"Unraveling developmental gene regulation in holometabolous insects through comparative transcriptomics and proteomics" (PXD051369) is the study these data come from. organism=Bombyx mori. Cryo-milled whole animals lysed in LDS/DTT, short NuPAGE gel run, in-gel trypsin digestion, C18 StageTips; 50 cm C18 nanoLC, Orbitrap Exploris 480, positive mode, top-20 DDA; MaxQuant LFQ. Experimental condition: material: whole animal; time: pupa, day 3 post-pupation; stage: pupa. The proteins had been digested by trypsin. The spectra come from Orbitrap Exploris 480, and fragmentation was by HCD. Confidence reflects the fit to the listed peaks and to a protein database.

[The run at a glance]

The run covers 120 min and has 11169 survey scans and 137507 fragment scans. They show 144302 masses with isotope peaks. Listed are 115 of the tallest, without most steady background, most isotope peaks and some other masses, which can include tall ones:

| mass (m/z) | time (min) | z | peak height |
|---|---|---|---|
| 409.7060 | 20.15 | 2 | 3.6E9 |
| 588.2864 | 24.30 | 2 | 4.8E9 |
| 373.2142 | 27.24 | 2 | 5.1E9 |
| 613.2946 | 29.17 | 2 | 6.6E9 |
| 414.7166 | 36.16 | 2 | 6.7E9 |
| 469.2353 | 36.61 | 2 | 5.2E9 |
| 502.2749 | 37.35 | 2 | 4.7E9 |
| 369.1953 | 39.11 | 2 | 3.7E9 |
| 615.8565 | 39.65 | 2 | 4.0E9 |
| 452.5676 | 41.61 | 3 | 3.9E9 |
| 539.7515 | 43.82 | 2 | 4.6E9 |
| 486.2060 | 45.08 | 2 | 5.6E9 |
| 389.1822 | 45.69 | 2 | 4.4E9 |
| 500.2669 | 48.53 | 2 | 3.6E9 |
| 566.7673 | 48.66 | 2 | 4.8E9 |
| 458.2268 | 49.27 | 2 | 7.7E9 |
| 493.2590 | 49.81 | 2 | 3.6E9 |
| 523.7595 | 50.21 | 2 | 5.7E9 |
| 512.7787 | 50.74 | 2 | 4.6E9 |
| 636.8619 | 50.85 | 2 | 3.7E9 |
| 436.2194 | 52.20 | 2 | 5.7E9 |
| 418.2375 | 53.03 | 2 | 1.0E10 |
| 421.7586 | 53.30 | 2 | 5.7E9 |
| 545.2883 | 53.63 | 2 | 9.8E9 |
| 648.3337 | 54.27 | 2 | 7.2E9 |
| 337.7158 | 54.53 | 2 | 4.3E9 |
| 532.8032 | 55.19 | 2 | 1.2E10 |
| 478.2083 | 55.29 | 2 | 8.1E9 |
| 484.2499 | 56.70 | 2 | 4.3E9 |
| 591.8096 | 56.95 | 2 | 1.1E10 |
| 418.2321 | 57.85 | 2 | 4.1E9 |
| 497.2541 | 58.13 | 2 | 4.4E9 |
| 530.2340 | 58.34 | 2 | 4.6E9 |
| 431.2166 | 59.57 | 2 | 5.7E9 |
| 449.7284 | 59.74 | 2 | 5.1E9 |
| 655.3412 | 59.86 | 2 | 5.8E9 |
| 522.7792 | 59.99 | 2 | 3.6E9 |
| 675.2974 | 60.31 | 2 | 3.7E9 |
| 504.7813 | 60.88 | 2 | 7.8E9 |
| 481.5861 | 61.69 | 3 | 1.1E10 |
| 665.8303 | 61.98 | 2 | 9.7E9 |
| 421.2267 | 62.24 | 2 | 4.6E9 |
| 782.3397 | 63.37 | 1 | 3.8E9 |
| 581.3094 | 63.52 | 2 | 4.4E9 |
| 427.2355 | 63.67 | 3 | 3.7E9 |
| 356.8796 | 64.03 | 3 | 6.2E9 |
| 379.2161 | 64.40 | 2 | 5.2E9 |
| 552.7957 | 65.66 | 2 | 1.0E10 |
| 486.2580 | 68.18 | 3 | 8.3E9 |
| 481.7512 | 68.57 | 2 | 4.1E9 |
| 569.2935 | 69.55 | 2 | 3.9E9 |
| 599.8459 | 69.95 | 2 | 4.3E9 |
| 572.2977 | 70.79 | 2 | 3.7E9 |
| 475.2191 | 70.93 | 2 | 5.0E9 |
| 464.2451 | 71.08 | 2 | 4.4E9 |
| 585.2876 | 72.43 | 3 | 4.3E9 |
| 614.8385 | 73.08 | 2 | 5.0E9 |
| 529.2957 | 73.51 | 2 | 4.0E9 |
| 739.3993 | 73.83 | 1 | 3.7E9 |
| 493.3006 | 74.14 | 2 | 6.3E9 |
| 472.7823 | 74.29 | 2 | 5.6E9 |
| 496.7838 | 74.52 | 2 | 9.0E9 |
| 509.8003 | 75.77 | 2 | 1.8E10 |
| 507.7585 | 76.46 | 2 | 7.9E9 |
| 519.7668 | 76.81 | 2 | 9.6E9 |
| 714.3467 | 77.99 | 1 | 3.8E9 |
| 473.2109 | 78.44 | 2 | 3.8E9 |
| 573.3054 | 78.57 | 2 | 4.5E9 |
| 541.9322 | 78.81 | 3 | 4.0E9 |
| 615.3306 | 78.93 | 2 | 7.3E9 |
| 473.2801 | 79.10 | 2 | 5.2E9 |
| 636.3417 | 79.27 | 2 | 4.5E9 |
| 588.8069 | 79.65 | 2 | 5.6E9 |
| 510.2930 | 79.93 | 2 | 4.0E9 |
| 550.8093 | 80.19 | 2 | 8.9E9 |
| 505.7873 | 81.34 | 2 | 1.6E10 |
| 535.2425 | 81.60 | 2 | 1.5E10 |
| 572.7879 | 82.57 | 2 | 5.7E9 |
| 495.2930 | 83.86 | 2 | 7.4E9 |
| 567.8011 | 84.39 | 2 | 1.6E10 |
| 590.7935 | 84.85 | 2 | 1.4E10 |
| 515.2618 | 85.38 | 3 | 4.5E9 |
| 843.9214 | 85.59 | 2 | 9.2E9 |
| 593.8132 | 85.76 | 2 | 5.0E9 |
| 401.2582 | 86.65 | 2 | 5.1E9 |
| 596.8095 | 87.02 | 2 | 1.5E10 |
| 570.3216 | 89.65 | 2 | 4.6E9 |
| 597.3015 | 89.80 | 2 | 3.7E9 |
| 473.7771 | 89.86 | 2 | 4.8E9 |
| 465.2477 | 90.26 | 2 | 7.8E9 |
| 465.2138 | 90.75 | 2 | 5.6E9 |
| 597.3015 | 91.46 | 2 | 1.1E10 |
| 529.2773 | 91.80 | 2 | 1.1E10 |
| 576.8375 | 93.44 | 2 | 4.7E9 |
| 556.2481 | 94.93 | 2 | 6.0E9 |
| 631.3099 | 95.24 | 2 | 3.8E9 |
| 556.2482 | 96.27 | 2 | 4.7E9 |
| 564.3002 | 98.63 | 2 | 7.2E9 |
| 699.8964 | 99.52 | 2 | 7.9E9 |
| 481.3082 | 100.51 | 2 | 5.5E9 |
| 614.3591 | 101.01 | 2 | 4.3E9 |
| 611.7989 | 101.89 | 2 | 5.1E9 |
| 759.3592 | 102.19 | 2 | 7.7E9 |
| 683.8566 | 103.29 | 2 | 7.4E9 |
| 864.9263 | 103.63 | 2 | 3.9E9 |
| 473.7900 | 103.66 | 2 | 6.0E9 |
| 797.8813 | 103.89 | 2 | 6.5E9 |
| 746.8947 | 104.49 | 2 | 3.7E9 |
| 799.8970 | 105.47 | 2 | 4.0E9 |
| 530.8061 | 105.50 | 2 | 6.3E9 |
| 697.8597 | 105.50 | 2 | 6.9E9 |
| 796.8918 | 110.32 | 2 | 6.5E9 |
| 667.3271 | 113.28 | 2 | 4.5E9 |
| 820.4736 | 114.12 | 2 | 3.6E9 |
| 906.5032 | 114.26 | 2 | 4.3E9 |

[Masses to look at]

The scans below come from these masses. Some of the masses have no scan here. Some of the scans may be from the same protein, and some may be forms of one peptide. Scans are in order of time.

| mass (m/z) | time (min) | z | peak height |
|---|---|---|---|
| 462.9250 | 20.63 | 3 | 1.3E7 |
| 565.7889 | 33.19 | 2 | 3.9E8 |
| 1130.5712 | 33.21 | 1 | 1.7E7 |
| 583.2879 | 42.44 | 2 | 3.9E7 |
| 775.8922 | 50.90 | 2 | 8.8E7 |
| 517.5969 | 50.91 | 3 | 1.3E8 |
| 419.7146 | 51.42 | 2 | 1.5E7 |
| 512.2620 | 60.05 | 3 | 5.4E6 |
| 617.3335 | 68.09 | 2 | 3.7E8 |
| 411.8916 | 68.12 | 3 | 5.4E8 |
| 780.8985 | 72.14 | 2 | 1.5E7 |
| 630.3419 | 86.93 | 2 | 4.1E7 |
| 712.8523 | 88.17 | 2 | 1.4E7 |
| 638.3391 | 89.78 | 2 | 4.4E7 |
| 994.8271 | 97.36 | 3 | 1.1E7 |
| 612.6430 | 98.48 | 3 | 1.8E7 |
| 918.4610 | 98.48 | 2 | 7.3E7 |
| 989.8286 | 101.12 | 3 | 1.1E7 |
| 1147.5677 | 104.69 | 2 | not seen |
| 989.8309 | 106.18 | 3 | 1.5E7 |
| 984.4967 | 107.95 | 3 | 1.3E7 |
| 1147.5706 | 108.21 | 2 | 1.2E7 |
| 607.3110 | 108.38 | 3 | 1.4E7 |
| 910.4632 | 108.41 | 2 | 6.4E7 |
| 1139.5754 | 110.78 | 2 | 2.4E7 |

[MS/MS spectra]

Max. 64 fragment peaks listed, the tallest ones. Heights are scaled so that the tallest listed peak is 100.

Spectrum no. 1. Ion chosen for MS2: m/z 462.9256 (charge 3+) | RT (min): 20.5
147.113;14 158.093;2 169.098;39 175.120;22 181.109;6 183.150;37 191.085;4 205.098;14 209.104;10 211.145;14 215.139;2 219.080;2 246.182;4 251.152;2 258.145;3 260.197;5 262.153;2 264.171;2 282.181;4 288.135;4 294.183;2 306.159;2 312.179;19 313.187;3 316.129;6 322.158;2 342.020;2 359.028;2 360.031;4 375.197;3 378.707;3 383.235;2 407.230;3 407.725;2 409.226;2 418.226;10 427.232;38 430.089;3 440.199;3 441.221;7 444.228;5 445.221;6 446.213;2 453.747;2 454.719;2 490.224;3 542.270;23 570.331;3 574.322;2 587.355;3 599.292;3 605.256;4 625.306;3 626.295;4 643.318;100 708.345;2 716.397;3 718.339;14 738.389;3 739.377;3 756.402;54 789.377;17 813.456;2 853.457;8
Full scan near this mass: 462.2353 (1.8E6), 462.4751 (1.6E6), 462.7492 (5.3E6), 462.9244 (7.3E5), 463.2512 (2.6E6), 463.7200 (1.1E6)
Putative IDs:
1) KKETSPEQQALK - 90%
From: Inter-alpha-trypsin inhibitor heavy chain H4-like (A0A8R2HM57)
Ion assignments: 147.113 y1 | 260.197 y2 | 294.183 y5^2+ | 407.230 y7^2+ | 570.331 y5-NH3 | 574.322 b5 | 587.355 y5 | 716.397 y6 | 813.456 y7
Looks chimeric with: HALDDAER (2+), giving 175.120 y1 | 209.104 b2 | 490.224 y4 | 605.256 y5 | 718.339 y6 | 789.377 y7

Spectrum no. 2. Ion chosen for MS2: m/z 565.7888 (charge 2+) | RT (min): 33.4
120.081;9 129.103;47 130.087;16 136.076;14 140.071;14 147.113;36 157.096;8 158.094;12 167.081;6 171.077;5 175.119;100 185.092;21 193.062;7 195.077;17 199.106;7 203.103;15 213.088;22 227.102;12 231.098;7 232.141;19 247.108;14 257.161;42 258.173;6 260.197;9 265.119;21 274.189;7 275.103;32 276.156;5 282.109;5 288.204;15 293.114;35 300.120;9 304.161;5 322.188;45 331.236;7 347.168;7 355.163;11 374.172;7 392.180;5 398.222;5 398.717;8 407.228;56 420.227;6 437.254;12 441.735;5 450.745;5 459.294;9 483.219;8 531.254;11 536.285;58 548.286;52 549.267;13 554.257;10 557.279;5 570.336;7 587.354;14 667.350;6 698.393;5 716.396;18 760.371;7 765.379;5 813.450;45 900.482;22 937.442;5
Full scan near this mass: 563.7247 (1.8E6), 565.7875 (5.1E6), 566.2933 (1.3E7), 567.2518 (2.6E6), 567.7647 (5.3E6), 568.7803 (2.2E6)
Relative to scan 1, this peptide measures about 256.19 Da lighter. Shared peaks include that scan's y1, y2, y5, y6, y7 and y7^2+.
Putative IDs:
1) ETSPEQQALK - 99%
From: Inter-alpha-trypsin inhibitor heavy chain H4-like (A0A8R2HM57)
Ion assignments: 129.103 y1-H2O | 130.087 y1-NH3 | 147.113 y1 | 203.103 a2 | 213.088 b2-H2O | 231.098 b2 | 260.197 y2 | 300.120 b3-H2O | 331.236 y3 | 355.163 PEQ internal | 398.222 y7-H2O^2+ | 398.717 y7-NH3^2+ | 407.228 y7^2+ | 441.735 y8-H2O^2+ | 450.745 y8^2+ | 459.294 y4 | 483.219 PEQQ internal | 554.257 PEQQA internal | 557.279 precursor-NH3^2+ | 587.354 y5 | 716.396 y6 | 813.450 y7 | 900.482 y8

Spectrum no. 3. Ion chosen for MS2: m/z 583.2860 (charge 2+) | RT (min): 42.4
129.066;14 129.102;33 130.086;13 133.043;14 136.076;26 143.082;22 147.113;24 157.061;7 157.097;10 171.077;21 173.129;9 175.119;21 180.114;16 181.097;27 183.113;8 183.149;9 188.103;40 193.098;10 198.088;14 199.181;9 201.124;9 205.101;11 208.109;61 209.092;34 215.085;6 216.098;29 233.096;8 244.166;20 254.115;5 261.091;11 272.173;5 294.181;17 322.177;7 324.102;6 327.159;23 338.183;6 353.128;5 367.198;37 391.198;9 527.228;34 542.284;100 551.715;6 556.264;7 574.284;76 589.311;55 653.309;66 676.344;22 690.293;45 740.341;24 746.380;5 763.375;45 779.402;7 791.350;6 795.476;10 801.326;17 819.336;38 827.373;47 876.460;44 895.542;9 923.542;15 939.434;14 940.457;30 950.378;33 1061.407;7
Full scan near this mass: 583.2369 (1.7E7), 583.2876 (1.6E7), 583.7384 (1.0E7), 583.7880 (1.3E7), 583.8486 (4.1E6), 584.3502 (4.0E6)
Putative IDs:
1) QPISSPAM[+15.9949]YR - 98%
From: Inter-alpha-trypsin inhibitor heavy chain H4-like (A0A8R2HM57)
Ion assignments: 136.076 Imm-Y | 175.119 y1 | 208.109 b2-H2O | 209.092 b2-NH3 | 322.177 b3-NH3 | 327.159 y5^2+ | 338.183 y2 | 574.284 precursor-H2O^2+ | 589.311 y5-CH4SO | 653.309 y5 | 676.344 y6-CH4SO | 740.341 y6 | 763.375 y7-CH4SO | 827.373 y7 | 876.460 y8-CH4SO | 940.457 y8

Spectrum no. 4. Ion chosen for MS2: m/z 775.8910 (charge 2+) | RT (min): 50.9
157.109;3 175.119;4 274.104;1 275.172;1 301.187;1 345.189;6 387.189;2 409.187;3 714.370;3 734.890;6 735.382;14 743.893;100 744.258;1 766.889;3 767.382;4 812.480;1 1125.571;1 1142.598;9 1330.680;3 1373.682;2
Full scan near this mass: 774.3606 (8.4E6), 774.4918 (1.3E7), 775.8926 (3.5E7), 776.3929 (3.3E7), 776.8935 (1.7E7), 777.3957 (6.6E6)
Putative IDs:
1) RPVQALFSQDSM[+15.9949]R - 90%
From: Inter-alpha-trypsin inhibitor heavy chain H4-like (A0A8R2HM57)
Ion assignments: 157.109 y1-H2O | 175.119 y1 | 345.189 y3-CH4SO | 409.187 y3 | 743.893 precursor-CH4SO^2+ | 766.889 precursor-H2O^2+ | 767.382 precursor-NH3^2+ | 812.480 b7 | 1125.571 b10-NH3 | 1142.598 b10 | 1330.680 y12-CH4SO

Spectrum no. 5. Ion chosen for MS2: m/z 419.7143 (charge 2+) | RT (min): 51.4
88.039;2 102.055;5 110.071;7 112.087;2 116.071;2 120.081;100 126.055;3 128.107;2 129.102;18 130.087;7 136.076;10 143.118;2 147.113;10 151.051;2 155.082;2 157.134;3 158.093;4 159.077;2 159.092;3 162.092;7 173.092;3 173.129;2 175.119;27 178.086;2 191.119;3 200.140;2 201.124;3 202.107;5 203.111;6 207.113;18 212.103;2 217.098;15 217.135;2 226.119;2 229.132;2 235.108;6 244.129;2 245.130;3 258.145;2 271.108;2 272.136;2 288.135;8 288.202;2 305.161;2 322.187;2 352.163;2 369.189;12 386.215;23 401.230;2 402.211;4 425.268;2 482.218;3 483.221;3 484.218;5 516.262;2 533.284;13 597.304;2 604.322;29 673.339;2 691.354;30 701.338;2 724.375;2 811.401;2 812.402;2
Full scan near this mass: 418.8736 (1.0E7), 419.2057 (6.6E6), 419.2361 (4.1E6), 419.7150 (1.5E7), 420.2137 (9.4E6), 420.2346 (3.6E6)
Putative IDs:
1) FSAFPNR - 99%
From: Inter-alpha-trypsin inhibitor heavy chain H4-like (A0A8R2HM57)
Ion assignments: 112.087 Imm-R-NH3 | 120.081 Imm-F | 158.093 y1-NH3 | 159.077 SA internal | 175.119 y1 | 207.113 a2 | 212.103 PN internal | 217.098 b2-H2O | 217.135 FP-CO internal | 235.108 b2 | 245.130 FP internal | 272.136 y2-NH3 | 288.135 b3-H2O | 369.189 y3-NH3 | 386.215 y3 | 516.262 y4-NH3 | 533.284 y4 | 604.322 y5 | 673.339 y6-H2O | 691.354 y6

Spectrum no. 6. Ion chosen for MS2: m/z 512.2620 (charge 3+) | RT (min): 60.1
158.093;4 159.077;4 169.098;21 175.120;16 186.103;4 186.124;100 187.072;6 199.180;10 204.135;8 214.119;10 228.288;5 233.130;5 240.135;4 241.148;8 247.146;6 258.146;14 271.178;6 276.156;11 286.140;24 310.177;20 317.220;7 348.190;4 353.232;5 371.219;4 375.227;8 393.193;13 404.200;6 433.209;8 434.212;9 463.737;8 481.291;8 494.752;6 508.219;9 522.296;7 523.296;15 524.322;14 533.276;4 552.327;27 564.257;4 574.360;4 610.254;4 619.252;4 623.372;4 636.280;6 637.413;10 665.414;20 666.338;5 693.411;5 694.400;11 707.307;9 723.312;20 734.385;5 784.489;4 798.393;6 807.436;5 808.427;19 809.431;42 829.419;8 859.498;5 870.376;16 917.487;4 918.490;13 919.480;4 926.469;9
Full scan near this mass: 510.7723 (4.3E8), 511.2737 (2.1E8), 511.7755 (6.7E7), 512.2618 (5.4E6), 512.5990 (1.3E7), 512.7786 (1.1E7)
Putative IDs:
1) RPVQALFSQDSMR - 90%
From: Inter-alpha-trypsin inhibitor heavy chain H4-like (A0A8R2HM57)
Ion assignments: 158.093 y1-NH3 | 175.120 y1 | 241.148 b4^2+ | 353.232 b3 | 393.193 y3 | 481.291 b4 | 508.219 y4 | 552.327 b5 | 619.252 y5-NH3 | 636.280 y5 | 637.413 a6 | 665.414 b6 | 723.312 y6 | 870.376 y7

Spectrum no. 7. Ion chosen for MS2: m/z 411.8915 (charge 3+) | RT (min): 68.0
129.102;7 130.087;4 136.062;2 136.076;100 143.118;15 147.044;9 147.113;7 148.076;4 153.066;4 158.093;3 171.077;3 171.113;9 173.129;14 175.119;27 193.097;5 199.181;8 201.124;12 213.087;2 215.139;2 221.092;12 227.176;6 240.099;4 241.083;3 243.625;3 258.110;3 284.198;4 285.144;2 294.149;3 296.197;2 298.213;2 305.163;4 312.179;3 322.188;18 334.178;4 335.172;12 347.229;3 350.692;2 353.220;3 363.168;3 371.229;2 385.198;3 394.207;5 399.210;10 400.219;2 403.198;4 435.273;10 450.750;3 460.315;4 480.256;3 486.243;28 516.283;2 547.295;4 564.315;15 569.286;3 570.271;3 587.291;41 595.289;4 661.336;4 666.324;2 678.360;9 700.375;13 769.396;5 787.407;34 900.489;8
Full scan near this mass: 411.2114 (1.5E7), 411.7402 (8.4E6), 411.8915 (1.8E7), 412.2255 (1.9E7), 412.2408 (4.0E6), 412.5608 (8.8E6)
Putative IDs:
1) YGLLSLTSSHR - 99%
From: Inter-alpha-trypsin inhibitor heavy chain H4-like (A0A8R2HM57)
Ion assignments: 136.076 Imm-Y | 143.118 GL-CO internal | 158.093 y1-NH3 | 171.113 GL internal | 173.129 LS-CO internal | 175.119 y1 | 193.097 a2 | 199.181 LL-CO internal | 201.124 LS internal | 215.139 LT internal | 221.092 b2 | 227.176 LL internal | 243.625 y4^2+ | 284.198 GLL internal | 285.144 y5-H2O^2+ | 294.149 y5^2+ | 312.179 y2 | 334.178 b3 | 350.692 y6^2+ | 371.229 GLLS internal | 385.198 y7-H2O^2+ | 394.207 y7^2+ | 399.210 y3 | 450.750 y8^2+ | 486.243 y4 | 516.283 b5-H2O | 587.291 y5 | 700.375 y6 | 769.396 y7-H2O | 787.407 y7 | 900.489 y8

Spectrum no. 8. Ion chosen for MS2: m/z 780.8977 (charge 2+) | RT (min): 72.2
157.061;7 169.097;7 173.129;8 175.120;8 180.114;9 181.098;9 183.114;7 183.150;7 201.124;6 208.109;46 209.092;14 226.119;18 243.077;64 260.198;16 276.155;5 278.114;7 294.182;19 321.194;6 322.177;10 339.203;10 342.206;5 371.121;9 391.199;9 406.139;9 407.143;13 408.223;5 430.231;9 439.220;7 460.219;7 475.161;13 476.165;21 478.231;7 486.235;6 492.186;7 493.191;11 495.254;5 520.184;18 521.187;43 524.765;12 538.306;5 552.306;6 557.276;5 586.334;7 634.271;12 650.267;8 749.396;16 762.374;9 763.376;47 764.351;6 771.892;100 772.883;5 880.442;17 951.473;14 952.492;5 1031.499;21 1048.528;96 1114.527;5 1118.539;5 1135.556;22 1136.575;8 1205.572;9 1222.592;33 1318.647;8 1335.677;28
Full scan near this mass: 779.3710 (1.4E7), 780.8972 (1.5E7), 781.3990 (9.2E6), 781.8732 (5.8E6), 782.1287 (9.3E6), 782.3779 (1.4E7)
Compared with scan 3, this peptide measures about 395.22 Da heavier. Moved by the same mass, divided by the ion's charge: that scan's y5 to 1048.528 (y9 here), y5^2+ to 524.765 (y9^2+ here), y6 to 1135.556 (y10 here), y7 to 1222.592 (y11 here), y8 to 1335.677 (y12 here).
Putative IDs:
1) QPISSPAMYRPSLN - 99%
From: Inter-alpha-trypsin inhibitor heavy chain H4-like (A0A8R2HM57)
Ion assignments: 169.097 PA internal | 173.129 IS-CO internal | 183.114 IS-H2O internal | 201.124 IS internal | 208.109 b2-H2O | 209.092 b2-NH3 | 226.119 b2 | 321.194 b3-H2O | 322.177 b3-NH3 | 339.203 b3 | 408.223 b4-H2O | 430.231 y4 | 495.254 b5-H2O | 524.765 y9^2+ | 557.276 b10-H2O^2+ | 586.334 y5 | 749.396 y6 | 771.892 precursor-H2O^2+ | 880.442 y7 | 951.473 y8 | 1031.499 y9-NH3 | 1048.528 y9 | 1118.539 y10-NH3 | 1135.556 y10 | 1205.572 y11-NH3 | 1222.592 y11 | 1318.647 y12-NH3 | 1335.677 y12

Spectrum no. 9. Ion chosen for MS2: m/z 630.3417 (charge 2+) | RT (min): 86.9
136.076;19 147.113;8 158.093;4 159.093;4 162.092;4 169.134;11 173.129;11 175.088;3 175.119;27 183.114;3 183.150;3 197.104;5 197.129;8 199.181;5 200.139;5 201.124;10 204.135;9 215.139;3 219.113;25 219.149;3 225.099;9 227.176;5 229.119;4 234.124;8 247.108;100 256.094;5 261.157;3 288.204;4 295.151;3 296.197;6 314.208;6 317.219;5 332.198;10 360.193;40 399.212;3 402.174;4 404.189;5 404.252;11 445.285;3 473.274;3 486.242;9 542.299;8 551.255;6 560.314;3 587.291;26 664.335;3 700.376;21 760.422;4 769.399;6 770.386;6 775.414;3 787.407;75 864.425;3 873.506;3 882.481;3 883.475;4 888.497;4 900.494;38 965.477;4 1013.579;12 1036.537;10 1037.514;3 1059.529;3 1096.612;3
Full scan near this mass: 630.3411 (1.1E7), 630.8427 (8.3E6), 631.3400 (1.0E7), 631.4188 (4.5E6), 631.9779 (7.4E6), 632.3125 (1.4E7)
Compared with scan 7, this peptide measures about 26.02 Da heavier. Shared peaks include that scan's y1, y3, y4, y5, y6, y7 and y8. Shifted by that mass: that scan's b2 to 247.108, b3 to 360.193.
Putative IDs:
1) [+26.0157]-YGLLSLTSSHR - 85%
From: Inter-alpha-trypsin inhibitor heavy chain H4-like (A0A8R2HM57)
Ion assignments: 136.076 Imm-Y | 158.093 y1-NH3 | 162.092 a1 | 173.129 LS-CO internal | 175.119 y1 | 183.114 LS-H2O internal | 197.104 SH-CO internal | 197.129 LT-H2O internal | 199.181 LL-CO internal | 201.124 LS internal | 215.139 LT internal | 219.113 a2 | 225.099 SH internal | 227.176 LL internal | 247.108 b2 | 295.151 y2-NH3 | 296.197 LLS-H2O internal | 314.208 LLS internal | 332.198 a3 | 360.193 b3 | 399.212 y3 | 445.285 a4 | 473.274 b4 | 486.242 y4 | 542.299 b5-H2O | 560.314 b5 | 587.291 y5 | 700.376 y6 | 769.399 y7-H2O | 770.386 y7-NH3 | 787.407 y7 | 882.481 y8-H2O | 900.494 y8 | 1013.579 y9

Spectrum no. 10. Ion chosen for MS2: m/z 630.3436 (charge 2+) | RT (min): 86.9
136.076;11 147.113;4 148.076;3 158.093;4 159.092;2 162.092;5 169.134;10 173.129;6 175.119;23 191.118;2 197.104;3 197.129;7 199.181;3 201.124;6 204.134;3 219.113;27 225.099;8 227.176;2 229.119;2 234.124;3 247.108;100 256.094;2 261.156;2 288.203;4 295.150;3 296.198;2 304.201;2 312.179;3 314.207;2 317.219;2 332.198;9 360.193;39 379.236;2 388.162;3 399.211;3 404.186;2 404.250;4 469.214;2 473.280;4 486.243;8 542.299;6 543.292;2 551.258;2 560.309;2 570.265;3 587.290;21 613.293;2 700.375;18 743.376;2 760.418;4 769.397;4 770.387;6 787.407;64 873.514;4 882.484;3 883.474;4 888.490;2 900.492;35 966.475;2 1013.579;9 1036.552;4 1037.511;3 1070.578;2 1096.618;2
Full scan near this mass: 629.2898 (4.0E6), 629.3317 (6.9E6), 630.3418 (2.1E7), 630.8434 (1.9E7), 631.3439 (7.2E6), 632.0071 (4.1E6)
Same precursor as scan 9 and at about the same time. The peaks in common include scan 9's y1, y3, y4, y5, y6, y7, y8 and y9.
Putative IDs:
1) [+26.0157]-YGLLSLTSSHR - 85%
From: Inter-alpha-trypsin inhibitor heavy chain H4-like (A0A8R2HM57)
Ion assignments: 136.076 Imm-Y | 158.093 y1-NH3 | 162.092 a1 | 173.129 LS-CO internal | 175.119 y1 | 197.104 SH-CO internal | 199.181 LL-CO internal | 201.124 LS internal | 219.113 a2 | 225.099 SH internal | 227.176 LL internal | 247.108 b2 | 295.150 y2-NH3 | 296.198 LLS-H2O internal | 312.179 y2 | 314.207 LLS internal | 332.198 a3 | 360.193 b3 | 399.211 y3 | 469.214 y4-NH3 | 473.280 b4 | 486.243 y4 | 542.299 b5-H2O | 560.309 b5 | 570.265 y5-NH3 | 587.290 y5 | 700.375 y6 | 769.397 y7-H2O | 770.387 y7-NH3 | 787.407 y7 | 882.484 y8-H2O | 900.492 y8 | 1013.579 y9

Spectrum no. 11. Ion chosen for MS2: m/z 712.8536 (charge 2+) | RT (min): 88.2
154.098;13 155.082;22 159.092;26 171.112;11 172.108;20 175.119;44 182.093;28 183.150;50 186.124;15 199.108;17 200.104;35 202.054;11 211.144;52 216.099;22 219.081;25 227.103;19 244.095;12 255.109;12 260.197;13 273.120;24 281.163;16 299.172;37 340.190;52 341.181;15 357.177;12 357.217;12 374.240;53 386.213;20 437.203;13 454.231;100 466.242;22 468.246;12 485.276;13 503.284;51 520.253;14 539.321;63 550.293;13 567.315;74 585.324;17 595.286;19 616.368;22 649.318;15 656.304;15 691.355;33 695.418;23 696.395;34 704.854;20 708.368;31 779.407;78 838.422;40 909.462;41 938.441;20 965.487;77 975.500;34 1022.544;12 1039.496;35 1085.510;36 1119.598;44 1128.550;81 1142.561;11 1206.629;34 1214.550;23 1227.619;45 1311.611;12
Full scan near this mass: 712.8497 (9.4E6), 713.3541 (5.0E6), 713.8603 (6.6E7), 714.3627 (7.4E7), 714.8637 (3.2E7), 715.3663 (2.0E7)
Against scan 5, this peptide measures about 586.28 Da heavier. The peaks in common include scan 5's y1, y3 and y6.
Putative IDs:
1) AM[+15.9949]SPLAFSAFPNR - 99%
From: Inter-alpha-trypsin inhibitor heavy chain H4-like (A0A8R2HM57)
Ion assignments: 155.082 b2-CH4SO | 175.119 y1 | 219.081 b2 | 386.213 y3 | 691.355 y6 | 838.422 y7 | 909.462 y8 | 975.500 b10-CH4SO | 1022.544 y9 | 1039.496 b10 | 1119.598 y10 | 1206.629 y11

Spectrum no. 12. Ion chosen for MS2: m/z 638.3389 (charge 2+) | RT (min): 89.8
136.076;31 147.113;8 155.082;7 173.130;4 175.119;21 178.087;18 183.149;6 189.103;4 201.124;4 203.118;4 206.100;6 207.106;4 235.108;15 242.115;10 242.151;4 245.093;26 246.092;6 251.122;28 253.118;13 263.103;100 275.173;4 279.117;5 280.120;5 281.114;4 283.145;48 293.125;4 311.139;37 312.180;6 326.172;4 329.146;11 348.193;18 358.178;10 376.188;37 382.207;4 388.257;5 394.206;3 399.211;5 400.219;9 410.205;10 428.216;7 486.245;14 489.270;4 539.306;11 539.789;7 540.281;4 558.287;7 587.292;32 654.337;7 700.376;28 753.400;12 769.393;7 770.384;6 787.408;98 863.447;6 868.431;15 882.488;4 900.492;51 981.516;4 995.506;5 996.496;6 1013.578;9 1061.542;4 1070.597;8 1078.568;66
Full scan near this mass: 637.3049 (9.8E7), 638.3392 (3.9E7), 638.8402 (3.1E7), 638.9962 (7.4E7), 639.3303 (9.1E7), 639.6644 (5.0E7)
Relative to scan 7, the neutral mass is about 42.01 Da heavier. The peaks in common include scan 7's y2, y3, y4, y5, y6, y7, y7^2+ and y8. Moved by the same mass: scan 7's b2 to 263.103, b3 to 376.188.
Putative IDs:
1) [+42.0106]-YGLLSLTSSHR - 85%
From: Inter-alpha-trypsin inhibitor heavy chain H4-like (A0A8R2HM57)
Ion assignments: 136.076 Imm-Y | 173.130 LS-CO internal | 175.119 y1 | 178.087 a1 | 201.124 LS internal | 235.108 a2 | 245.093 b2-H2O | 263.103 b2 | 312.180 y2 | 348.193 a3 | 358.178 b3-H2O | 376.188 b3 | 394.206 y7^2+ | 399.211 y3 | 486.245 y4 | 489.270 b4 | 587.292 y5 | 700.376 y6 | 769.393 y7-H2O | 770.384 y7-NH3 | 787.408 y7 | 882.488 y8-H2O | 900.492 y8 | 1013.578 y9 | 1070.597 y10

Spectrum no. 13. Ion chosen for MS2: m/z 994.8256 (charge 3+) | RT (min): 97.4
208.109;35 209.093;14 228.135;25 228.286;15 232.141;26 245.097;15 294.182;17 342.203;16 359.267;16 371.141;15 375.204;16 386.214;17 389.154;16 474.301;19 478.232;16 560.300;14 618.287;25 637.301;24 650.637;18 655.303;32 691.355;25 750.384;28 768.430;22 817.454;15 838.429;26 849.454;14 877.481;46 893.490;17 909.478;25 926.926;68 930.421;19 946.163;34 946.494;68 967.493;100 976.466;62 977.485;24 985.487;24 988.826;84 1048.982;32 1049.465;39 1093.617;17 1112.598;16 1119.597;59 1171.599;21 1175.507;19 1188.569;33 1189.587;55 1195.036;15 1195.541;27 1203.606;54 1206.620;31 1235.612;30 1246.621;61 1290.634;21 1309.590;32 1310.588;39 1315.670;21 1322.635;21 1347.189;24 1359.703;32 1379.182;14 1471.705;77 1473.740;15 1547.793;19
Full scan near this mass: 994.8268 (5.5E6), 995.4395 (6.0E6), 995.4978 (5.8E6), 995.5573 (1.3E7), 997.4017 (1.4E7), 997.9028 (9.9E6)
Compared with scan 11, this peptide measures about 1557.76 Da heavier. Recurring here: scan 11's y3, y6, y7, y10 and y11.
Putative IDs:
1) QPISSPAM[+15.9949]YRPSLNAM[+15.9949]SPLAFSAFPNR - 90%
From: Inter-alpha-trypsin inhibitor heavy chain H4-like (A0A8R2HM57)
Ion assignments: 208.109 b2-H2O | 209.093 b2-NH3 | 386.214 y3 | 560.300 y10^2+ | 691.355 y6 | 838.429 y7 | 988.826 precursor-H2O^3+ | 1119.597 y10 | 1189.587 y11-NH3 | 1203.606 y22-CH4SO^2+ | 1206.620 y11 | 1235.612 y22^2+ | 1290.634 b24-NH3^2+ | 1322.635 y24^2+ | 1347.189 y25-CH4SO^2+ | 1379.182 y25^2+

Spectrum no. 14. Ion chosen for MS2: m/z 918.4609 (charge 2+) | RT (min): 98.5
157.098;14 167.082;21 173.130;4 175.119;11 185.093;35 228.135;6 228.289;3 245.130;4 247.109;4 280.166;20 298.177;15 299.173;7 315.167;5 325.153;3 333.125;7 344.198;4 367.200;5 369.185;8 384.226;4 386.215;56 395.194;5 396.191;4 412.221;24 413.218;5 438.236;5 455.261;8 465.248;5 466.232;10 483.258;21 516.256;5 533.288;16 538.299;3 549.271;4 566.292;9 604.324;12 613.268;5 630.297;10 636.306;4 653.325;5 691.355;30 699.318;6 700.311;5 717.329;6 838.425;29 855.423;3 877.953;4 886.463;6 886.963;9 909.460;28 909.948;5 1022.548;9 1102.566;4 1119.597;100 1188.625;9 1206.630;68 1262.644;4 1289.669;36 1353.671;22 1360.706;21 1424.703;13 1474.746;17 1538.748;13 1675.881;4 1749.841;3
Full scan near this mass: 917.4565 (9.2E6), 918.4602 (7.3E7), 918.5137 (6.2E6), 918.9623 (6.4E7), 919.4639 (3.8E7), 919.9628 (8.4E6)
Compared with scan 11, the neutral mass is about 411.21 Da heavier. Recurring here: scan 11's y1, y3, y6, y7, y8, y9, y10 and y11. Shifted by that mass: that scan's b2 to 630.297 (b6 here).
Putative IDs:
1) PSLNAM[+15.9949]SPLAFSAFPNR - 99%
From: Inter-alpha-trypsin inhibitor heavy chain H4-like (A0A8R2HM57)
Ion assignments: 157.098 a2 | 167.082 b2-H2O | 175.119 y1 | 185.093 b2 | 228.135 LN internal | 245.130 FP internal | 280.166 b3-H2O | 298.177 b3 | 299.173 LNA internal | 315.167 SLN internal | 333.125 NAM[+15.9949] internal | 369.185 y3-NH3 | 384.226 a4 | 386.215 y3 | 395.194 b4-NH3 | 412.221 b4 | 455.261 a5 | 465.248 b5-H2O | 466.232 b5-NH3 | 483.258 b5 | 516.256 y4-NH3 | 533.288 y4 | 566.292 b6-CH4SO | 604.324 y5 | 613.268 b6-NH3 | 630.297 b6 | 653.325 b7-CH4SO | 691.355 y6 | 699.318 b7-H2O | 717.329 b7 | 838.425 y7 | 886.463 precursor-CH4SO^2+ | 886.963 precursor-CH4SO^2+ iso1 | 909.460 y8 | 909.948 precursor-NH3^2+ | 1022.548 y9 | 1102.566 y10-NH3 | 1119.597 y10 | 1188.625 y11-H2O | 1206.630 y11 | 1289.669 y12-CH4SO | 1353.671 y12 | 1360.706 y13-CH4SO | 1424.703 y13 | 1474.746 y14-CH4SO | 1538.748 y14

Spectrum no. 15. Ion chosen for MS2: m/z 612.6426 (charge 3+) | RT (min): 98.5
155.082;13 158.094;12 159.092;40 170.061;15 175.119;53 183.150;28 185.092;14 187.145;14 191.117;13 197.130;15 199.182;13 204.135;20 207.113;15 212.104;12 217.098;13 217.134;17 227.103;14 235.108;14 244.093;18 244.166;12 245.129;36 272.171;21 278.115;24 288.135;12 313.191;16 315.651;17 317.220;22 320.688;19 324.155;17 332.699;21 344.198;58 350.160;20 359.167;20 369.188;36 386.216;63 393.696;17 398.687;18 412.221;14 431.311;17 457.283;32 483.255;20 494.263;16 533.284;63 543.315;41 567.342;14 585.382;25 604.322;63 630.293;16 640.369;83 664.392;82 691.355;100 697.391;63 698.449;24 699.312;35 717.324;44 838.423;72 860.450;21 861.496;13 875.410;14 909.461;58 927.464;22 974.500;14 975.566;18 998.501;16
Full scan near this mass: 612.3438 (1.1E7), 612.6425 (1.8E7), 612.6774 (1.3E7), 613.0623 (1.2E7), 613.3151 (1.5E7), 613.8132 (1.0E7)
The same neutral mass as scan 14, at another charge and at about the same time. Shared peaks include that scan's b7, y1, y3, y4, y5, y6, y7 and y8.
Putative IDs:
1) PSLNAM[+15.9949]SPLAFSAFPNR - 99%
From: Inter-alpha-trypsin inhibitor heavy chain H4-like (A0A8R2HM57)
Ion assignments: 158.094 y1-NH3 | 175.119 y1 | 185.092 b2 | 369.188 y3-NH3 | 386.216 y3 | 412.221 b4 | 483.255 b5 | 533.284 y4 | 604.322 y5 | 630.293 b6 | 691.355 y6 | 699.312 b7-H2O | 717.324 b7 | 838.423 y7 | 909.461 y8 | 927.464 b9 | 998.501 b10

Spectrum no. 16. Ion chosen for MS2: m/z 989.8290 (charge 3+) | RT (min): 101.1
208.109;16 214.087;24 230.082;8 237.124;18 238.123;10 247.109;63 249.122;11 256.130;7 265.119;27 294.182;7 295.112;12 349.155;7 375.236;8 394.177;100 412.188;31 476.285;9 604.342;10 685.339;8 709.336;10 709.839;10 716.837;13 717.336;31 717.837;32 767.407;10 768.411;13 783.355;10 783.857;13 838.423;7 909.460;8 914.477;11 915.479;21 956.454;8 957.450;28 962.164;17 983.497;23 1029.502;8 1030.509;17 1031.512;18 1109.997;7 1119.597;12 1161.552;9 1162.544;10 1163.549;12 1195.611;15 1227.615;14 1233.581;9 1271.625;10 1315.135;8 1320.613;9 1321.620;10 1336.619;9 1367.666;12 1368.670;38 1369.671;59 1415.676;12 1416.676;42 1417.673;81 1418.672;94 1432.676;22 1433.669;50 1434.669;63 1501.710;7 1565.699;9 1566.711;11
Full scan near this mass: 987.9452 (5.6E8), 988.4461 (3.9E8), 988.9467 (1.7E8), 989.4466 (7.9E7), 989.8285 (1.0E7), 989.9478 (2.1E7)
Putative IDs:
1) QPISSPAMYRPSLNAM[+15.9949]SPLAFSAFPNR selected as M+1 - 50%
2) QPISSPAM[+15.9949]YRPSLNAMSPLAFSAFPNR selected as M+1 - 10%
From: Inter-alpha-trypsin inhibitor heavy chain H4-like (A0A8R2HM57), if the peptide is right
Ion assignments (first sequence): 208.109 b2-H2O | 838.423 y7 | 909.460 y8 | 957.450 b9-H2O | 983.497 precursor-H2O^3+ | 1119.597 y10 | 1195.611 y22-CH4SO^2+ | 1227.615 y22^2+

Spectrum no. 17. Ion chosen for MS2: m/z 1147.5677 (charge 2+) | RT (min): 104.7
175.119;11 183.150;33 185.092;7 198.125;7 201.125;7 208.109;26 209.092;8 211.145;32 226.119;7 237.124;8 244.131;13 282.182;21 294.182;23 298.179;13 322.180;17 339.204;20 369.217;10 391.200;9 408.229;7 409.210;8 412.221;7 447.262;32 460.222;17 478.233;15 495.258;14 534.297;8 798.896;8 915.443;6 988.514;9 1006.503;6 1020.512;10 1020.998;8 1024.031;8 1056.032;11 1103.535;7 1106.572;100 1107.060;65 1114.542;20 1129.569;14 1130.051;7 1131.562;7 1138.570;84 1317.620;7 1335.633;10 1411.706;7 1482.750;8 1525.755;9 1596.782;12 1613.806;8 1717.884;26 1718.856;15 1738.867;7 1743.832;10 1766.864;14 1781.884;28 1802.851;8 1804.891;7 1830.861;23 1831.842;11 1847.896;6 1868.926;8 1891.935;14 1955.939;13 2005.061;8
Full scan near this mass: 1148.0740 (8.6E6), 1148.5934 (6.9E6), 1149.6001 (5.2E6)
Against scan 3, the neutral mass is about 1128.56 Da heavier. Shifted by that mass: scan 3's y5 to 1781.884 (y16 here), y6 to 1868.926 (y17 here), y7 to 1955.939 (y18 here).
Putative IDs:
1) QPISSPAMYRPSLNAM[+15.9949]SPLAF - 99%
From: Inter-alpha-trypsin inhibitor heavy chain H4-like (A0A8R2HM57)
Ion assignments: 183.150 PI-CO internal | 185.092 SP internal | 198.125 a2 | 201.125 IS internal | 208.109 b2-H2O | 209.092 b2-NH3 | 211.145 PI internal | 226.119 b2 | 237.124 y2 | 282.182 PLA internal | 298.179 PIS internal | 322.180 b3-NH3 | 339.204 b3 | 369.217 SPLA internal | 408.229 b4-H2O | 409.210 b4-NH3 | 412.221 PSLN internal | 447.262 y4 | 495.258 b5-H2O | 534.297 y5 | 798.896 b15-NH3^2+ | 915.443 b17-H2O^2+ | 1020.512 b19-H2O^2+ | 1020.998 b19-NH3^2+ | 1056.032 b20-H2O^2+ | 1114.542 b10-NH3 | 1131.562 b10 | 1138.570 precursor-H2O^2+ | 1411.706 b13-NH3 | 1482.750 y13 | 1525.755 b14-NH3 | 1596.782 b15-NH3 | 1613.806 b15 | 1717.884 y16-CH4SO | 1743.832 b16-NH3 | 1781.884 y16 | 1830.861 b17-NH3 | 1847.896 b17 | 1868.926 y17 | 1891.935 y18-CH4SO | 1955.939 y18

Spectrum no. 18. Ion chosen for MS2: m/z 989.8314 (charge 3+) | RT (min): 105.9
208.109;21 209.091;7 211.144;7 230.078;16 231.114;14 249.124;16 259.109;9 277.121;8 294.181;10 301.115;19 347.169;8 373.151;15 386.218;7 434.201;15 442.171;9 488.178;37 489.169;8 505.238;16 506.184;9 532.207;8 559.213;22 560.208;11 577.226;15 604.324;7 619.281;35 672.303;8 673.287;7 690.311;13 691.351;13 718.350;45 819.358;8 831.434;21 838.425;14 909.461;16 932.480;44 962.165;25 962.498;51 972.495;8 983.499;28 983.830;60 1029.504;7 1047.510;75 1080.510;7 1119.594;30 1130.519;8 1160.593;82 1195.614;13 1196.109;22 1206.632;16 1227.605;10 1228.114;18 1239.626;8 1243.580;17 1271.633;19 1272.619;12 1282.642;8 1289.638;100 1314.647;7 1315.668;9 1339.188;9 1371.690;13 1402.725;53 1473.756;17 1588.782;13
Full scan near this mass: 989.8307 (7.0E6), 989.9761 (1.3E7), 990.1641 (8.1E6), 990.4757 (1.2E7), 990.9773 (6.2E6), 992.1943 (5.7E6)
Putative IDs:
1) QPISSPAMYRPSLNAM[+15.9949]SPLAFSAFPNR selected as M+1 - 65%
2) QPISSPAM[+15.9949]YRPSLNAMSPLAFSAFPNR selected as M+1 - 20%
From: Inter-alpha-trypsin inhibitor heavy chain H4-like (A0A8R2HM57)
Ion assignments (first sequence): 208.109 b2-H2O | 209.091 b2-NH3 | 386.218 y3 | 604.324 y5 | 691.351 y6 | 838.425 y7 | 909.461 y8 | 983.499 precursor-H2O^3+ | 983.830 precursor-NH3^3+ | 1029.504 b19^2+ | 1119.594 y10 | 1195.614 y22-CH4SO^2+ | 1196.109 y22-CH4SO^2+ iso1 | 1206.632 y11 | 1227.605 y22^2+ | 1228.114 y22^2+ iso1 | 1282.642 b24-NH3^2+ | 1314.647 y24^2+ | 1315.668 b12

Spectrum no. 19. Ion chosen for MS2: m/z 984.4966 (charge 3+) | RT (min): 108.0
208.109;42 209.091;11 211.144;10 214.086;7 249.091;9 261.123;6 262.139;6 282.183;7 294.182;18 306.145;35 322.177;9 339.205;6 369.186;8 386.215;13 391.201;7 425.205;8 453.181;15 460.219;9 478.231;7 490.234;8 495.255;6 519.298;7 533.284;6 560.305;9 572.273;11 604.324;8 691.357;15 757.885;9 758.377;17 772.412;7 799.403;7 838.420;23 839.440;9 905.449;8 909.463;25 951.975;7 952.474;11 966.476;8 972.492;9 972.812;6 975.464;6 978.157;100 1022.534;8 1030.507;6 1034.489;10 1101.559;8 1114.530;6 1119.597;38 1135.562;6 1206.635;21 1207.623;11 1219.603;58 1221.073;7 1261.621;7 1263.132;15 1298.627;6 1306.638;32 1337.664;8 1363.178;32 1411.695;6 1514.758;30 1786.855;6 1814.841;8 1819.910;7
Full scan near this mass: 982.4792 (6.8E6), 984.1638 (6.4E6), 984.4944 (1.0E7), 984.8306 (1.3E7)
Putative IDs:
1) QPISSPAMYRPSLNAMSPLAFSAFPNR selected as M+1 - 99%
From: Inter-alpha-trypsin inhibitor heavy chain H4-like (A0A8R2HM57)
Ion assignments: 208.109 b2-H2O | 209.091 b2-NH3 | 211.144 PI internal | 282.183 PLA internal | 306.145 AFS internal | 322.177 b3-NH3 | 339.205 b3 | 369.186 y3-NH3 | 386.215 y3 | 495.255 b5-H2O | 533.284 y4 | 560.305 y10^2+ | 604.324 y5 | 691.357 y6 | 838.420 y7 | 909.463 y8 | 975.464 b9 | 978.157 precursor-H2O^3+ | 1022.534 y9 | 1114.530 b10-NH3 | 1119.597 y10 | 1135.562 y20^2+ | 1206.635 y11 | 1219.603 y22^2+ | 1263.132 y23^2+ | 1298.627 b12-NH3 | 1306.638 y24^2+ | 1337.664 y12 | 1363.178 y25^2+ | 1411.695 y26^2+ | 1814.841 b17-NH3 | 1819.910 y17

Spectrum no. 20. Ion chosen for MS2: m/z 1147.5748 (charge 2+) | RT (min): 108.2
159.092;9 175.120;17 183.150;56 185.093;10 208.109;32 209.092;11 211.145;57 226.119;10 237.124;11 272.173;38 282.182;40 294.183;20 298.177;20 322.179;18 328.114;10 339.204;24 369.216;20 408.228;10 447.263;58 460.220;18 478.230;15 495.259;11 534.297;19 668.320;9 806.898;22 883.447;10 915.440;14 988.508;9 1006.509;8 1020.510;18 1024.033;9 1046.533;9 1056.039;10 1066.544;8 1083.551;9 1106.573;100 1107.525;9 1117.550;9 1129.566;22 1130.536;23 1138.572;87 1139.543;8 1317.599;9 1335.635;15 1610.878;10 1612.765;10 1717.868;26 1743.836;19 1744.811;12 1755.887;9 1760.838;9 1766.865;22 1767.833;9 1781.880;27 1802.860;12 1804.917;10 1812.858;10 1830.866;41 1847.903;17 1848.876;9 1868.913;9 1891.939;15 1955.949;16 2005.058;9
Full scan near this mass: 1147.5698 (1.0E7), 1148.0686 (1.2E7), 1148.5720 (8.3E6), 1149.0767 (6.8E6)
Same precursor as scan 17, but 3 min later. A modification may sit on another residue here, which would move the fragments between the two sites. Recurring here: that scan's b3, b17, y2, y4, y5, y16, y17 and y18.
Putative IDs:
1) QPISSPAM[+15.9949]YRPSLNAMSPLAF - 90%
From: Inter-alpha-trypsin inhibitor heavy chain H4-like (A0A8R2HM57)
Ion assignments: 183.150 PI-CO internal | 185.093 SP internal | 208.109 b2-H2O | 209.092 b2-NH3 | 211.145 PI internal | 226.119 b2 | 237.124 y2 | 282.182 PLA internal | 298.177 PIS internal | 322.179 b3-NH3 | 339.204 b3 | 369.216 SPLA internal | 408.228 b4-H2O | 447.263 y4 | 495.259 b5-H2O | 534.297 y5 | 806.898 b15-NH3^2+ | 915.440 b17-H2O^2+ | 1020.510 b19-H2O^2+ | 1056.039 b20-H2O^2+ | 1083.551 y20^2+ | 1130.536 b10-NH3 | 1138.572 precursor-H2O^2+ | 1743.836 b16-NH3 | 1760.838 b16 | 1781.880 y16 | 1804.917 y17-CH4SO | 1830.866 b17-NH3 | 1847.903 b17 | 1868.913 y17 | 1891.939 y18-CH4SO | 1955.949 y18

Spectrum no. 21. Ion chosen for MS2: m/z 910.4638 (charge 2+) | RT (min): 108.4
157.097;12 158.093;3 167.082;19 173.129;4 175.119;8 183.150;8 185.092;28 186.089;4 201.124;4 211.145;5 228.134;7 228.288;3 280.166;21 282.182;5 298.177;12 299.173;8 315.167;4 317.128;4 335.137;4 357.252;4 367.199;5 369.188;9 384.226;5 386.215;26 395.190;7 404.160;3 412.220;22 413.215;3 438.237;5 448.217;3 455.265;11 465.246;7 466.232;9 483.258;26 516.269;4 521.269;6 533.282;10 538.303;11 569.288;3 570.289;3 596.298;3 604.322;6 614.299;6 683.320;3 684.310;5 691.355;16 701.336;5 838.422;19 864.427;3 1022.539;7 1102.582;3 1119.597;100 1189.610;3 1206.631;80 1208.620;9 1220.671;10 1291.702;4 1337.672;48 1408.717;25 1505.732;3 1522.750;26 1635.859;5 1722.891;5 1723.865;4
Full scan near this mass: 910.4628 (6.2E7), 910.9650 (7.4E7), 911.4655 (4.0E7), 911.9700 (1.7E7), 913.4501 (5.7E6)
Relative to scan 15, the neutral mass is about 15.99 Da lighter. Recurring here: scan 15's b4, b5, y1, y3, y4, y5, y6 and y7. Shifted by that mass: scan 15's b6 to 614.299, b7 to 701.336.
Putative IDs:
1) PSLNAMSPLAFSAFPNR - 99%
From: Inter-alpha-trypsin inhibitor heavy chain H4-like (A0A8R2HM57)
Ion assignments: 157.097 a2 | 158.093 y1-NH3 | 167.082 b2-H2O | 173.129 SL-CO internal | 175.119 y1 | 183.150 PL-CO internal | 185.092 b2 | 186.089 NA internal | 201.124 SL internal | 211.145 PL internal | 228.134 LN internal | 280.166 b3-H2O | 282.182 PLA internal | 298.177 b3 | 299.173 LNA internal | 315.167 SLN internal | 317.128 NAM internal | 369.188 y3-NH3 | 384.226 a4 | 386.215 y3 | 395.190 b4-NH3 | 404.160 NAMS internal | 412.220 b4 | 455.265 a5 | 465.246 b5-H2O | 466.232 b5-NH3 | 483.258 b5 | 533.282 y4 | 604.322 y5 | 614.299 b6 | 683.320 b7-H2O | 684.310 b7-NH3 | 691.355 y6 | 701.336 b7 | 838.422 y7 | 1022.539 y9 | 1102.582 y10-NH3 | 1119.597 y10 | 1189.610 y11-NH3 | 1206.631 y11 | 1337.672 y12 | 1408.717 y13 | 1505.732 y14-NH3 | 1522.750 y14

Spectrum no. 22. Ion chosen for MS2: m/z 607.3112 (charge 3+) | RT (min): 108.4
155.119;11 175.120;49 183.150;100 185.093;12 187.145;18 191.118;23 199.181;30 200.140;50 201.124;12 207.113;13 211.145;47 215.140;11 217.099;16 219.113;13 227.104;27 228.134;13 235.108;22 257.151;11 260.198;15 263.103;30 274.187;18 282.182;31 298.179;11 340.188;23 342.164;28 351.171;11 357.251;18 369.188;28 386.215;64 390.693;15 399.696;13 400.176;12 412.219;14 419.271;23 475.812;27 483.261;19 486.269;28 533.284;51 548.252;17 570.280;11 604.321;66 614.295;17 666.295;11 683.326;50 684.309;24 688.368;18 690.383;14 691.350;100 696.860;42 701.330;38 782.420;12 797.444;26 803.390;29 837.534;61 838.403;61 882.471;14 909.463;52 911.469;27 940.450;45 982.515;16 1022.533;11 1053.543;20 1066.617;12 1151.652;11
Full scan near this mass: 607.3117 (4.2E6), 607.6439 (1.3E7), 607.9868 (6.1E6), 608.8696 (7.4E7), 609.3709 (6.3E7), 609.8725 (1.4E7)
The same neutral mass as scan 21, at another charge and at about the same time. The peaks in common include scan 21's b6, b7, y1, y3, y4, y5, y6 and y9.
Putative IDs:
1) PSLNAMSPLAFSAFPNR - 99%
From: Inter-alpha-trypsin inhibitor heavy chain H4-like (A0A8R2HM57)
Ion assignments: 175.120 y1 | 185.093 b2 | 282.182 PLA internal | 298.179 b3 | 369.188 y3-NH3 | 386.215 y3 | 412.219 b4 | 483.261 b5 | 533.284 y4 | 604.321 y5 | 614.295 b6 | 683.326 b7-H2O | 684.309 b7-NH3 | 691.350 y6 | 701.330 b7 | 909.463 y8 | 911.469 b9 | 982.515 b10 | 1022.533 y9

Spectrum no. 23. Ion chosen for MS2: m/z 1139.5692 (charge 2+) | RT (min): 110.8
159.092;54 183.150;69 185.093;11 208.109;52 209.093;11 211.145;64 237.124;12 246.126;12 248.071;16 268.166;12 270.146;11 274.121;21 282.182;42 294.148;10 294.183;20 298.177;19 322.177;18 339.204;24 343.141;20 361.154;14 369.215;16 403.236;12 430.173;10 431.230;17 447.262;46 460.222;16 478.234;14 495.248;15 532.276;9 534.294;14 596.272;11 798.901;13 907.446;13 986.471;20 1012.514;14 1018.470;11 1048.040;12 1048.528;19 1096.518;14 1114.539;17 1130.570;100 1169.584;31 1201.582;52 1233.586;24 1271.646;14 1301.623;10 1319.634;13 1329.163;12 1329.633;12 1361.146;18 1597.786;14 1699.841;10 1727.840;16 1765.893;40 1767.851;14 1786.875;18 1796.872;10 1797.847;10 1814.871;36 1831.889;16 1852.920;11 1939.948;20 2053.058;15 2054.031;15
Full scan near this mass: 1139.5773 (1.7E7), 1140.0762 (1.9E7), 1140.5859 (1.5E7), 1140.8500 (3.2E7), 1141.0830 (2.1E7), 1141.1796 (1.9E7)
Relative to scan 17, this peptide measures about 16.00 Da lighter. The peaks in common include scan 17's b3, y2, y4 and y5. Moved by the same mass: that scan's b17 to 1831.889, y16 to 1765.893, y17 to 1852.920, y18 to 1939.948.
Putative IDs:
1) QPISSPAMYRPSLNAMSPLAF - 90%
From: Inter-alpha-trypsin inhibitor heavy chain H4-like (A0A8R2HM57)
Ion assignments: 183.150 PI-CO internal | 185.093 SP internal | 208.109 b2-H2O | 209.093 b2-NH3 | 211.145 PI internal | 237.124 y2 | 282.182 PLA internal | 298.177 PIS internal | 322.177 b3-NH3 | 339.204 b3 | 369.215 SPLA internal | 447.262 y4 | 534.294 y5 | 798.901 b15-NH3^2+ | 907.446 b17-H2O^2+ | 1012.514 b19-H2O^2+ | 1048.040 b20-H2O^2+ | 1048.528 b20-NH3^2+ | 1114.539 b10-NH3 | 1130.570 precursor-H2O^2+ | 1597.786 y14 | 1727.840 b16-NH3 | 1765.893 y16 | 1814.871 b17-NH3 | 1831.889 b17 | 1852.920 y17 | 1939.948 y18

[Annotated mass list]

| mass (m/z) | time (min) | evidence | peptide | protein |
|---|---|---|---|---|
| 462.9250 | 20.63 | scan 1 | KKETSPEQQALK | Inter-alpha-trypsin inhibitor heavy chain H4-like (A0A8R2HM57) |
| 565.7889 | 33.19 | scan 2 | ETSPEQQALK | Inter-alpha-trypsin inhibitor heavy chain H4-like (A0A8R2HM57) |
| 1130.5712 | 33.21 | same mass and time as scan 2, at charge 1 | ETSPEQQALK | Inter-alpha-trypsin inhibitor heavy chain H4-like (A0A8R2HM57) |
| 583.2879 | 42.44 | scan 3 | QPISSPAM[+15.9949]YR | Inter-alpha-trypsin inhibitor heavy chain H4-like (A0A8R2HM57) |
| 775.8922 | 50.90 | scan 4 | RPVQALFSQDSM[+15.9949]R | Inter-alpha-trypsin inhibitor heavy chain H4-like (A0A8R2HM57) |
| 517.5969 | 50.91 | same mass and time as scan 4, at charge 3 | RPVQALFSQDSM[+15.9949]R | Inter-alpha-trypsin inhibitor heavy chain H4-like (A0A8R2HM57) |
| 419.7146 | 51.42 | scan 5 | FSAFPNR | Inter-alpha-trypsin inhibitor heavy chain H4-like (A0A8R2HM57) |
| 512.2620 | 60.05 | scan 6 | RPVQALFSQDSMR | Inter-alpha-trypsin inhibitor heavy chain H4-like (A0A8R2HM57) |
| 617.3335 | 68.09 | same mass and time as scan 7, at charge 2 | YGLLSLTSSHR | Inter-alpha-trypsin inhibitor heavy chain H4-like (A0A8R2HM57) |
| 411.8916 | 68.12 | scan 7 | YGLLSLTSSHR | Inter-alpha-trypsin inhibitor heavy chain H4-like (A0A8R2HM57) |
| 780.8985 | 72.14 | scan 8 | QPISSPAMYRPSLN | Inter-alpha-trypsin inhibitor heavy chain H4-like (A0A8R2HM57) |
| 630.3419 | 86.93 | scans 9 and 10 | [+26.0157]-YGLLSLTSSHR | Inter-alpha-trypsin inhibitor heavy chain H4-like (A0A8R2HM57) |
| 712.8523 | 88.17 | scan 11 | AM[+15.9949]SPLAFSAFPNR | Inter-alpha-trypsin inhibitor heavy chain H4-like (A0A8R2HM57) |
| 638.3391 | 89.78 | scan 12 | [+42.0106]-YGLLSLTSSHR | Inter-alpha-trypsin inhibitor heavy chain H4-like (A0A8R2HM57) |
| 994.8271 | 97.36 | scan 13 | QPISSPAM[+15.9949]YRPSLNAM[+15.9949]SPLAFSAFPNR | Inter-alpha-trypsin inhibitor heavy chain H4-like (A0A8R2HM57) |
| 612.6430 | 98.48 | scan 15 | PSLNAM[+15.9949]SPLAFSAFPNR | Inter-alpha-trypsin inhibitor heavy chain H4-like (A0A8R2HM57) |
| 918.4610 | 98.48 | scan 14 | PSLNAM[+15.9949]SPLAFSAFPNR | Inter-alpha-trypsin inhibitor heavy chain H4-like (A0A8R2HM57) |
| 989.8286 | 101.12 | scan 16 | QPISSPAMYRPSLNAM[+15.9949]SPLAFSAFPNR selected as M+1 (only a guess) | Inter-alpha-trypsin inhibitor heavy chain H4-like (A0A8R2HM57), if the peptide is right |
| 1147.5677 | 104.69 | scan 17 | QPISSPAMYRPSLNAM[+15.9949]SPLAF | Inter-alpha-trypsin inhibitor heavy chain H4-like (A0A8R2HM57) |
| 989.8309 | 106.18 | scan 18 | QPISSPAMYRPSLNAM[+15.9949]SPLAFSAFPNR selected as M+1 (site uncertain) | Inter-alpha-trypsin inhibitor heavy chain H4-like (A0A8R2HM57) |
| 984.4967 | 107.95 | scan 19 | QPISSPAMYRPSLNAMSPLAFSAFPNR selected as M+1 | Inter-alpha-trypsin inhibitor heavy chain H4-like (A0A8R2HM57) |
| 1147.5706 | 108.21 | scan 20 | QPISSPAM[+15.9949]YRPSLNAMSPLAF | Inter-alpha-trypsin inhibitor heavy chain H4-like (A0A8R2HM57) |
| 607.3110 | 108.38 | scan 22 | PSLNAMSPLAFSAFPNR | Inter-alpha-trypsin inhibitor heavy chain H4-like (A0A8R2HM57) |
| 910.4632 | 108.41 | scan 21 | PSLNAMSPLAFSAFPNR | Inter-alpha-trypsin inhibitor heavy chain H4-like (A0A8R2HM57) |
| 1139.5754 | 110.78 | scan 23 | QPISSPAMYRPSLNAMSPLAF | Inter-alpha-trypsin inhibitor heavy chain H4-like (A0A8R2HM57) |

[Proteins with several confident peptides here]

- Scans 1, 2, 3, 4, 5, 6, 7, 8, 9, 10, 11, 12, 13, 14, 15, 17, 18, 19, 20, 21, 22 and 23: 11 peptides of Inter-alpha-trypsin inhibitor heavy chain H4-like (A0A8R2HM57). These scans cover residues 648-659, 698-735 and 743-755 of its 898 residues. Scan 16 may belong here too.